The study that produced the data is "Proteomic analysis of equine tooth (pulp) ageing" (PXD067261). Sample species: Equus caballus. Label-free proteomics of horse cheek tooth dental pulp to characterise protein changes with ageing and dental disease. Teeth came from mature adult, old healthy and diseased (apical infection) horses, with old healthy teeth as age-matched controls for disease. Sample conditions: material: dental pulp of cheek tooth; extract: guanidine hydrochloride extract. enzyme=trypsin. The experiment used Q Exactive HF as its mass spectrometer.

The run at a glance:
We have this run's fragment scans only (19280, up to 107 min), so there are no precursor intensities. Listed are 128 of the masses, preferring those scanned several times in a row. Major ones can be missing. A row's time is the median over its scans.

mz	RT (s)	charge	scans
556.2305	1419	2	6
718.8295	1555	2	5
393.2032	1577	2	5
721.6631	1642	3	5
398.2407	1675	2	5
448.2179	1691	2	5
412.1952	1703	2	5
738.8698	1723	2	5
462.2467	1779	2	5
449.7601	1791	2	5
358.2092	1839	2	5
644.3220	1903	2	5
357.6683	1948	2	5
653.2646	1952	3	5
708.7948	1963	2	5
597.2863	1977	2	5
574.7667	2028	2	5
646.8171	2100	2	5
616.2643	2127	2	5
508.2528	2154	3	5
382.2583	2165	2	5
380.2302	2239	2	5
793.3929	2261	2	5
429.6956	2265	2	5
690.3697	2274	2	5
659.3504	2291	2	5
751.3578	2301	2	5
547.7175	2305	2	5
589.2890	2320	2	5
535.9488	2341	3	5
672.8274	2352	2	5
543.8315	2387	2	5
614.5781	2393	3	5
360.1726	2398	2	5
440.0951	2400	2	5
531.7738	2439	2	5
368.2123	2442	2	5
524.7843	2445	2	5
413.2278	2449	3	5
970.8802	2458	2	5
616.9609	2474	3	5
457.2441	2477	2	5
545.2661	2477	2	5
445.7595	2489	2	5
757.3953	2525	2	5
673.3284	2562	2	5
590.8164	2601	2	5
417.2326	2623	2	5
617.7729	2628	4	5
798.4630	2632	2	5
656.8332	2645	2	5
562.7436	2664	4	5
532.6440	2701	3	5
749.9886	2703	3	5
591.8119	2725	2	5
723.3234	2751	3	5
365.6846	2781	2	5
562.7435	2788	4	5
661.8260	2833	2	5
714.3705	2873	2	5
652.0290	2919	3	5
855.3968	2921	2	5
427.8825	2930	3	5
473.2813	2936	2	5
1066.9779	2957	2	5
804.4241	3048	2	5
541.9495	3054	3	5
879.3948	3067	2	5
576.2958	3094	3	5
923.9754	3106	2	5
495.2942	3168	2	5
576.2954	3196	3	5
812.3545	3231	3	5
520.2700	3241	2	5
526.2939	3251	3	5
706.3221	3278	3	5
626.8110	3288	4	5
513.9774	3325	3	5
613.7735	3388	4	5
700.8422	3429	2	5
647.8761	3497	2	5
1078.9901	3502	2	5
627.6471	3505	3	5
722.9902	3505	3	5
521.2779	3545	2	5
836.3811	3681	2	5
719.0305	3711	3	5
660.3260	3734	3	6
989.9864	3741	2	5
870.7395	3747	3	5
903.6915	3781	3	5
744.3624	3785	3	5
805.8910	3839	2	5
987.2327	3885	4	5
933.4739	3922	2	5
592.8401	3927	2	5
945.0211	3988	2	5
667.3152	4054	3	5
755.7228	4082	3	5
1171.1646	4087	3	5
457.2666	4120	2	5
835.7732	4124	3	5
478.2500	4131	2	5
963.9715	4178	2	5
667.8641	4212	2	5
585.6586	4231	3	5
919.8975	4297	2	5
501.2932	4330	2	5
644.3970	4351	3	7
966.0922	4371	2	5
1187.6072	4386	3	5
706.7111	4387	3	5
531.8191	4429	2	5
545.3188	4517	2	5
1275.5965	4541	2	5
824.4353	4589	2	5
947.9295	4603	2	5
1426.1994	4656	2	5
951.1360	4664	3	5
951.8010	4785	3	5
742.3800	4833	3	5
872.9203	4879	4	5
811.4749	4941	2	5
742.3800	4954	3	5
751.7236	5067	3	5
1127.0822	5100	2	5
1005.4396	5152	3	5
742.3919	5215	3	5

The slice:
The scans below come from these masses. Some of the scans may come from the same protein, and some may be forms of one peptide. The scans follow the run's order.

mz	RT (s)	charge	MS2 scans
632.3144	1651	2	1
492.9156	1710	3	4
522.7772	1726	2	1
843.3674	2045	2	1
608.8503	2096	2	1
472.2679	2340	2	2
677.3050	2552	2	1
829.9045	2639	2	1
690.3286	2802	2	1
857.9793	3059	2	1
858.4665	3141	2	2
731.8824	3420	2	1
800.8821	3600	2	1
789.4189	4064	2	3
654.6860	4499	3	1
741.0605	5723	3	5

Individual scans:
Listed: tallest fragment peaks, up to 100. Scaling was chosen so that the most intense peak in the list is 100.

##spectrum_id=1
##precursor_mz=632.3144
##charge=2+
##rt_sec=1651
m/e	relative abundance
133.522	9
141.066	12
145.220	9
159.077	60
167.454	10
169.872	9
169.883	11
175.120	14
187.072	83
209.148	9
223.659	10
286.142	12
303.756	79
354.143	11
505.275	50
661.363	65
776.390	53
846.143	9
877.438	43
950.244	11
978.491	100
What each peak is: 978.491 y(9), 187.072 b(2), 661.363 y(6), 159.077 a(2), 776.390 y(7), 505.275 y(4), 877.438 y(8), 175.120 y(1), 286.142 b(3)
First choice: DAVTTDGVQTTR
Certainty: 99%
Protein: Immmunoglobulin lambda light chain variable region (IGL, A0A0A1E966)

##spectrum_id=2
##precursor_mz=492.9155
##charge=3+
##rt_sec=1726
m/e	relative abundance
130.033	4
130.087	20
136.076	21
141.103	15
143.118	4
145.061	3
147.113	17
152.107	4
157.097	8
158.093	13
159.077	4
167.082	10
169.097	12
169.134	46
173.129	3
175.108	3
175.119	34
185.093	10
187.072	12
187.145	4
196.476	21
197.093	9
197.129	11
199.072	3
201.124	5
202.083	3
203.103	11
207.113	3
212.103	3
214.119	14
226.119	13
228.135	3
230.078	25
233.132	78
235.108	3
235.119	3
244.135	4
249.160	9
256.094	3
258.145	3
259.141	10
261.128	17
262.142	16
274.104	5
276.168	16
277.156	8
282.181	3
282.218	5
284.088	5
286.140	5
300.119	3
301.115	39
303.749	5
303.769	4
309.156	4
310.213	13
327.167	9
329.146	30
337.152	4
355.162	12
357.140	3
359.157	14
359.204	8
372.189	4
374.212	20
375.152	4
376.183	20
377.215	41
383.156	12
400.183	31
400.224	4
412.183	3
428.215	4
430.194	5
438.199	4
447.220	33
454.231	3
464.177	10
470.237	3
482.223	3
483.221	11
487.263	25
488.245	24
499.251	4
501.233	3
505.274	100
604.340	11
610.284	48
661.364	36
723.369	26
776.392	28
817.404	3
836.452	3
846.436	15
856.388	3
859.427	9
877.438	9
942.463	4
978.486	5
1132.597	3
Relative to scan 1, this peptide measures about 213.11 Da heavier. The peaks in common include scan 1's y(1), y(4), y(6), y(7), y(8) and y(9). Shifted by that mass: scan 1's b(2) to 400.183 (b(4) here), b(3) to 499.251 (b(5) here).
What each peak is: 505.274 y(4), 377.215 y(3), 301.115 int NDA, 661.364 y(6), 175.119 y(1), 400.183 b(4), 329.146 b(3), 776.392 y(7), 487.263 y(4)-H2O, 488.245 y(4)-NH3, 276.168 y(2), 214.119 b(2), 158.093 y(1)-NH3, 383.156 b(4)-NH3, 604.340 y(5), 259.141 y(2)-NH3, 877.438 y(8), 197.093 b(2)-NH3, 859.427 y(8)-H2O, 359.204 y(3)-H2O, 286.140 int DAV, 274.104 int TDG, 978.486 y(9), 499.251 b(5), 372.189 a(4), 375.152 int TTDG, 244.135 y(4)-H2O^2+, 482.223 b(5)-NH3, 256.094 int TDG-H2O
First choice: VNDAVTTDGVQTTR
Certainty: 99%
Protein: Immmunoglobulin lambda light chain variable region (IGL, A0A0A1E966)

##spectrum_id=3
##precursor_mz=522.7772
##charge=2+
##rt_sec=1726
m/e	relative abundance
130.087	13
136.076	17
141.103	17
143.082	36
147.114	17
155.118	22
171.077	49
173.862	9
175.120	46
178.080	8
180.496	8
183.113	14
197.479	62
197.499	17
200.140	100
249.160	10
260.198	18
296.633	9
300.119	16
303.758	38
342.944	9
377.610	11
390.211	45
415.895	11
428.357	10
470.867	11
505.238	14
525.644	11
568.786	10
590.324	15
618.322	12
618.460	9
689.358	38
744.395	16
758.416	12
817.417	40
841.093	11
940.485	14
What each peak is: 200.140 a(2), 175.120 y(1), 390.211 y(3), 817.417 y(7), 689.358 y(6), 505.238 y(4), 618.322 y(5)
First choice: NIQALDTNR
Certainty: 99%
Protein: Spectrin alpha, erythrocytic 1 (SPTA1, F6ZK25)

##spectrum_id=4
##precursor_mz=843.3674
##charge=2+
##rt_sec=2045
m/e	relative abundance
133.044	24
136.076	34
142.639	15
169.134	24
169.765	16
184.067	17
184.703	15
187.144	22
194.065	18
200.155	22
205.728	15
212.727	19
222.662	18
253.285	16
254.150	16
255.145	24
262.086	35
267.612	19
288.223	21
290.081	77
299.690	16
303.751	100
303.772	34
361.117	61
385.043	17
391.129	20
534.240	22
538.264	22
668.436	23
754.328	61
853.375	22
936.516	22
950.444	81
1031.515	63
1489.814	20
What each peak is: 950.444 y(8), 754.328 y(6), 361.117 int C(cam)EA, 136.076 immonium Y, 133.044 immonium C(cam), 187.144 a(2), 534.240 y(4), 391.129 int TC(cam)E, 254.150 int PVG
First choice: ITC(cam)EAC(cam)PVGYEEEK with an M+1 precursor
Certainty: 60%
Protein: von Willebrand factor (VWF, A0A9L0R734), if the peptide is right

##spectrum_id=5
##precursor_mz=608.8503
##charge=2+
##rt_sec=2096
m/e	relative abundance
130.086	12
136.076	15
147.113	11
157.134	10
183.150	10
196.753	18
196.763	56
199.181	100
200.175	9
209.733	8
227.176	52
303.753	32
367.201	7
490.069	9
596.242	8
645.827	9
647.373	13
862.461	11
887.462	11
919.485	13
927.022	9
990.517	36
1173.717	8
What each peak is: 199.181 a(2), 227.176 b(2), 990.517 y(11), 647.373 y(6), 919.485 y(10), 130.086 y(1)-NH3, 147.113 y(1), 862.461 y(9)
First choice: ILAGSGASSNLVK
Certainty: 90%
Protein: von Willebrand factor (VWF, A0A9L0R734)

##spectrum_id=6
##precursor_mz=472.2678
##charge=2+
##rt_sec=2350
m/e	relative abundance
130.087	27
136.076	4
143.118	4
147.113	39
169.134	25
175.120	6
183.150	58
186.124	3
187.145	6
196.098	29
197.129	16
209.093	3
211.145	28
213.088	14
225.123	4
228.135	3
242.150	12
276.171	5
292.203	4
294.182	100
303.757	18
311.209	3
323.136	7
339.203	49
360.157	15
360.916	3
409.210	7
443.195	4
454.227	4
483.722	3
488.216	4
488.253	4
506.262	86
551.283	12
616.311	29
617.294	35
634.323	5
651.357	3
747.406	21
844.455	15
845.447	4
What each peak is: 294.182 y(2), 506.262 y(4), 183.150 int PL-CO, 339.203 int PLQ, 147.113 y(1), 617.294 y(5)-NH3, 616.311 y(5)-H2O, 211.145 int PL, 130.087 y(1)-NH3, 169.134 a(2), 747.406 y(6), 197.129 b(2), 844.455 y(7), 360.157 int PDF, 213.088 int PD, 242.150 int LQ, 551.283 int PLQPD, 409.210 y(3), 634.323 y(5), 276.171 y(2)-H2O, 488.216 int QPDF, 292.203 b(3)-H2O, 488.253 y(4)-H2O, 454.227 int LQPD
First choice: VPLQPDFK
Certainty: 99%
Protein: Lipocalin 2 (LCN2, A0A9L0SLH9)

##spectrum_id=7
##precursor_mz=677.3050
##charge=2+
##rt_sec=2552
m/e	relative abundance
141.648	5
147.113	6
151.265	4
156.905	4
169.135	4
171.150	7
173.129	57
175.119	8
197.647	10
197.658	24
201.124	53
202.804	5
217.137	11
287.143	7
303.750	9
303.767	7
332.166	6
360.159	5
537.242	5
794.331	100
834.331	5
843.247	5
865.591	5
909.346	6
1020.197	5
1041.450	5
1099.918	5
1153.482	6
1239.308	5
What each peak is: 794.331 y(6), 173.129 a(2), 201.124 b(2), 175.119 y(1), 332.166 b(3), 1153.482 y(9), 537.242 y(4), 360.159 int MID
First choice: SLMIDPC(cam)TTC(cam)R
Certainty: 99%
Protein: von Willebrand factor (VWF, A0A9L0R734)

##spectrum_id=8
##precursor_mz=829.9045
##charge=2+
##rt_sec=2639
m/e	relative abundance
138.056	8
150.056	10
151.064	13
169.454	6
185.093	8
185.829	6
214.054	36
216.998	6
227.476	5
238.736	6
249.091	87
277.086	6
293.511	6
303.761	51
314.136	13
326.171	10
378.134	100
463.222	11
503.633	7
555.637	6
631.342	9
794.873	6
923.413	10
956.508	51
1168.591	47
What each peak is: 378.134 b(3), 249.091 b(2), 956.508 y(9), 1168.591 y(11), 314.136 b(3)-CH4SO, 326.171 int IPD, 631.342 y(6), 185.093 b(2)-CH4SO, 277.086 int M(ox)E
First choice: TM(ox)EIPDPVEAGQEVK
Certainty: 90%
Protein: Protein-glutamine gamma-glutamyltransferase 2 (TGM2, A0A9L0SSX2)

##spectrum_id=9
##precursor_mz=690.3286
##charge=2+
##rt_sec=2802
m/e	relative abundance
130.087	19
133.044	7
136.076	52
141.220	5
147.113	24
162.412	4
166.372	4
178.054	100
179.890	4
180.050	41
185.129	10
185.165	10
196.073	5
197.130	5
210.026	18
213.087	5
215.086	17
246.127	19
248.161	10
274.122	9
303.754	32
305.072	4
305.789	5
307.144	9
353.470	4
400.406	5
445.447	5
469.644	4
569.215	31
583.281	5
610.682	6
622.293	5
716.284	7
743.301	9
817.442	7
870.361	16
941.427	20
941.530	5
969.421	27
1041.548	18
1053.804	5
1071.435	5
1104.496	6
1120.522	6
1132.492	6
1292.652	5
What each peak is: 136.076 immonium Y, 569.215 b(5), 969.421 b(9), 147.113 y(1), 941.427 a(9), 130.087 y(1)-NH3, 870.361 b(8), 248.161 y(2), 716.284 b(6), 1104.496 a(10), 1132.492 b(10)
First choice: C(pyrocam)GRPDFPGVYTK
Certainty: 70%
Protein: Complement factor I (CFI, A0A9L0RE17), if the peptide is right

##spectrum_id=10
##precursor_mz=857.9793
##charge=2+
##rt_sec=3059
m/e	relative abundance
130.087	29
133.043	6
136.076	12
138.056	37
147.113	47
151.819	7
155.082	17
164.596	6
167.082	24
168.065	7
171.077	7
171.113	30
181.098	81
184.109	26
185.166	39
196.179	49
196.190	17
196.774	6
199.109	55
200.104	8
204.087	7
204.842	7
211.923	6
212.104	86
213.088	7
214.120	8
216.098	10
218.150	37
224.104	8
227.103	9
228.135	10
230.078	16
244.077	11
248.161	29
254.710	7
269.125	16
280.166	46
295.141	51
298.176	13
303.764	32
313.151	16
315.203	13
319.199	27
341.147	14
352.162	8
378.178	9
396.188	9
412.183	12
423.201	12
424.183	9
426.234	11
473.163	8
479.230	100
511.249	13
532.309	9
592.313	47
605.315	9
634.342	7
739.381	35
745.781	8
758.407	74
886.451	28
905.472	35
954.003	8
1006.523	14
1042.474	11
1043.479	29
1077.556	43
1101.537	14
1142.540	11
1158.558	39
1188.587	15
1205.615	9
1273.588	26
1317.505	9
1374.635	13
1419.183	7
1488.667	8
What each peak is: 758.407 y(7), 147.113 y(1), 280.166 int VPT-H2O, 1077.556 y(10), 185.166 a(2), 905.472 y(8), 248.161 y(2), 130.087 y(1)-NH3, 1188.587 y(11)-NH3, 1006.523 y(9), 341.147 int PEN, 511.249 int PENAV, 298.176 int VPT, 412.183 int PENA, 426.234 int PTVQ, 1205.615 y(11), 532.309 y(5)
First choice: LVPTVQATFPENAVTK
Certainty: 98%
Protein: Ankyrin-1 (ANK1, A0A3Q2H0W2)

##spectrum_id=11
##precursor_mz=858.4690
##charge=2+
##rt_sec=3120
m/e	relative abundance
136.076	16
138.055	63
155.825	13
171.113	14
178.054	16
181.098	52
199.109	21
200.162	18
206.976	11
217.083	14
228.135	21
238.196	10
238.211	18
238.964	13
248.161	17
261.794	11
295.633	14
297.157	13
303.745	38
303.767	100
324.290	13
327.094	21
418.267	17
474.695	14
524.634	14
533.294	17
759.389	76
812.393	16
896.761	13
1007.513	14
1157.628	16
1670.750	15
Against scan 10, this peptide measures about 0.98 Da heavier. Shared peaks include that scan's y(2). Shifted by that mass: that scan's y(5) to 533.294, y(7) to 759.389, y(9) to 1007.513.
What each peak is: 759.389 y(7), 418.267 y(4), 248.161 y(2), 533.294 y(5), 1007.513 y(9)
First choice: LVPTVQATFPEN(deam)AVTK
Certainty: 85%
Protein: Ankyrin-1 (ANK1, A0A3Q2H0W2)

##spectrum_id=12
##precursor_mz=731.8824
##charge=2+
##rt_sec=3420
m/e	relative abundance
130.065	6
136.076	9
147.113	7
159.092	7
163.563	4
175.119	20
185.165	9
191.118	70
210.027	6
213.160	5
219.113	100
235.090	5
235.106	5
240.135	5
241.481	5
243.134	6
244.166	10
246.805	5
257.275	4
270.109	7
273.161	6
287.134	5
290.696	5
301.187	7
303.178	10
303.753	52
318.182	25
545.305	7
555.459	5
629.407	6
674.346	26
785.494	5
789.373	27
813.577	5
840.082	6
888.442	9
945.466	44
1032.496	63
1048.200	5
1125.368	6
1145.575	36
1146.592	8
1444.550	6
What each peak is: 219.113 b(2), 191.118 a(2), 1032.496 y(9), 945.466 y(8), 1145.575 y(10), 789.373 y(6), 674.346 y(5), 318.182 b(3), 175.119 y(1), 303.178 y(2), 185.165 int VL-CO, 888.442 y(7), 545.305 y(4), 243.134 int EL, 213.160 int VL
First choice: AFVLSGVDELEQR
Certainty: 99%
Protein: von Willebrand factor (VWF, A0A9L0R734)

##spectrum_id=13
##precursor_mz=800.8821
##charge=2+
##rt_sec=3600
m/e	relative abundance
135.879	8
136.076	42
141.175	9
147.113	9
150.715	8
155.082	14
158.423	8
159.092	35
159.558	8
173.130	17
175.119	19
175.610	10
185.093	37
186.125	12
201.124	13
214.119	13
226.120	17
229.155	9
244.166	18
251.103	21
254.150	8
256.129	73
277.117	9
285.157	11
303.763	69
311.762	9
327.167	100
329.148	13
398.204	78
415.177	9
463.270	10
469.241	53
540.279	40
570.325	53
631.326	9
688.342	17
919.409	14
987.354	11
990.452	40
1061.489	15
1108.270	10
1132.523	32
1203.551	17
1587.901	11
What each peak is: 327.167 b(4), 398.204 b(5), 256.129 b(3), 469.241 b(6), 540.279 b(7), 990.452 y(9), 185.093 b(2), 1132.523 y(11), 175.119 y(1), 226.120 int AGP, 688.342 y(6), 1061.489 y(10), 919.409 y(8), 155.082 int GP, 214.119 int AAA, 285.157 int AAAA, 631.326 y(5)
First choice: (ac)-AAAAAAAAAC(cam)AGPEMVR
Certainty: 99%
Protein: Mitogen-activated protein kinase (MAPK1, A0A9L0TEM9)

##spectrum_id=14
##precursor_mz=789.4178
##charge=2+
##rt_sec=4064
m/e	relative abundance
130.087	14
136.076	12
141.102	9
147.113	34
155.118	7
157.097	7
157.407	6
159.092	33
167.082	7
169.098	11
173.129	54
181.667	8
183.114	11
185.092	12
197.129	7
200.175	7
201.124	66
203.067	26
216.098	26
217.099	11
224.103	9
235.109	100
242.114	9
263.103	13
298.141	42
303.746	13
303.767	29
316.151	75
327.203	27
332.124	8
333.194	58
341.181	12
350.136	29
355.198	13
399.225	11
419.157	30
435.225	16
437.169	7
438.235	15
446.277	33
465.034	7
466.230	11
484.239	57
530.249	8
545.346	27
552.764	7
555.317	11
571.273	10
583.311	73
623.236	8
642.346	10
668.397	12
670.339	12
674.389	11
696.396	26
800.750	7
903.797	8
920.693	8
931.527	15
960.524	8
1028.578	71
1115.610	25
What each peak is: 235.109 int FS, 316.151 b(3), 583.311 int PSGLEV, 1028.578 y(9), 201.124 b(2), 333.194 y(2), 484.239 int PSGLE, 173.129 a(2), 298.141 b(3)-H2O, 147.113 y(1), 446.277 y(3), 159.092 immonium W, 350.136 int SDF, 545.346 y(4), 203.067 int SD, 1115.610 y(10), 931.527 y(8), 130.087 y(1)-NH3, 355.198 int PSGL, 263.103 int DF, 185.092 int SP, 399.225 int GLEV, 674.389 y(5), 217.099 int FS-H2O, 183.114 b(2)-H2O, 224.103 int PSG-H2O, 242.114 int PSG, 332.124 int SDF-H2O, 157.097 int SP-CO, 437.169 int SDFS, 167.082 int SP-H2O
First choice: ISDFSPSGLEVIWK
Certainty: 99%
Protein: Immmunoglobulin lambda light chain variable region (IGL, A0A0A1E966)

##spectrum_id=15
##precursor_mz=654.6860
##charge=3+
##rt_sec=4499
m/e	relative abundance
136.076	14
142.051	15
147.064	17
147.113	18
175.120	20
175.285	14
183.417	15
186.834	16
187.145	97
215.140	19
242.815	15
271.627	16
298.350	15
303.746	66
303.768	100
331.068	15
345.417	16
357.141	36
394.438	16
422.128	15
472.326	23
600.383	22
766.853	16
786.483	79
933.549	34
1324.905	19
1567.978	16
What each peak is: 187.145 a(2), 786.483 y(7), 357.141 int DPGS, 933.549 y(8), 472.326 y(4), 600.383 y(5), 175.120 y(1), 215.140 b(2)
First choice: TLSAADPGSDLFSVQALLR with an M+1 precursor
Certainty: 90%
Protein: Spectrin alpha, erythrocytic 1 (SPTA1, F6ZK25)

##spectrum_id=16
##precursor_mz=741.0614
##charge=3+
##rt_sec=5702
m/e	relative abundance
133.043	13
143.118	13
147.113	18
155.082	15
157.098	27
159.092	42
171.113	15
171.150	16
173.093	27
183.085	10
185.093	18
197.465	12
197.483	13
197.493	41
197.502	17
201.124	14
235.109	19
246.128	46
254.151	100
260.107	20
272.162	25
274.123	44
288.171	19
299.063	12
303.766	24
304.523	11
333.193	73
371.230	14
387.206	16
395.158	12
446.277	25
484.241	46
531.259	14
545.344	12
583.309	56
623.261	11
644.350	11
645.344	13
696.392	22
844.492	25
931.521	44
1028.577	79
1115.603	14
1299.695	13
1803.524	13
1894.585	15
Relative to scan 14, this peptide measures about 643.34 Da heavier. The peaks in common include that scan's y(1), y(2), y(3), y(4), y(8), y(9) and y(10).
What each peak is: 254.151 b(3)-H2O, 1028.577 y(9), 333.193 y(2), 583.309 int PSGLEV, 246.128 int C(cam)L-CO, 484.241 int PSGLE, 274.123 int C(cam)L, 931.521 y(8), 159.092 immonium W, 157.098 int SP-CO, 173.093 b(2), 446.277 y(3), 844.492 y(7), 272.162 b(3), 260.107 int VC(cam), 235.109 int FS, 185.093 int SP, 147.113 y(1), 387.206 int C(cam)LI, 155.082 b(2)-H2O, 171.113 int GL, 1115.603 y(10), 201.124 int TV, 531.259 b(5), 371.230 b(4), 143.118 int GL-CO, 133.043 immonium C(cam), 545.344 y(4), 644.350 b(6)
First choice: ATVVC(cam)LISDFSPSGLEVIWK
Certainty: 99%
Protein: Immmunoglobulin lambda light chain variable region (IGL, A0A0A1E966)

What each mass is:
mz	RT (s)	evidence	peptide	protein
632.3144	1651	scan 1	DAVTTDGVQTTR	IGL
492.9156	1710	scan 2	VNDAVTTDGVQTTR	IGL
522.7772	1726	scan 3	NIQALDTNR	SPTA1
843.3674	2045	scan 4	ITC(cam)EAC(cam)PVGYEEEK with an M+1 precursor (uncertain)	VWF, if the peptide is right
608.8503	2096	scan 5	ILAGSGASSNLVK	VWF
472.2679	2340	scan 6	VPLQPDFK	LCN2
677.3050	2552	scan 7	SLMIDPC(cam)TTC(cam)R	VWF
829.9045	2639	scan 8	TM(ox)EIPDPVEAGQEVK	TGM2
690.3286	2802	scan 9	C(pyrocam)GRPDFPGVYTK (uncertain)	CFI, if the peptide is right
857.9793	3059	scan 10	LVPTVQATFPENAVTK	ANK1
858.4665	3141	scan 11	LVPTVQATFPEN(deam)AVTK	ANK1
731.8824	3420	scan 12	AFVLSGVDELEQR	VWF
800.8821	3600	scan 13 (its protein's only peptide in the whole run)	(ac)-AAAAAAAAAC(cam)AGPEMVR	MAPK1 (rests on one peptide)
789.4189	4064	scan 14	ISDFSPSGLEVIWK	IGL
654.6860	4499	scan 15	TLSAADPGSDLFSVQALLR with an M+1 precursor	SPTA1
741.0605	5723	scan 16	ATVVC(cam)LISDFSPSGLEVIWK	IGL

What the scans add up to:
- Scans 1, 2, 14 and 16: 4 peptides of Immmunoglobulin lambda light chain variable region (IGL, A0A0A1E966). These scans cover residues 154-187 of its 225 residues.
- Scans 3 and 15: 2 peptides of Spectrin alpha, erythrocytic 1 (SPTA1, F6ZK25). These scans cover residues 345-353 and 1196-1214 of its 2320 residues.
- Scans 5, 7 and 12: 3 peptides of von Willebrand factor (VWF, A0A9L0R734). These scans cover residues 1553-1565, 1954-1966 and 2709-2719 of its 2928 residues. Scan 4 may belong here too.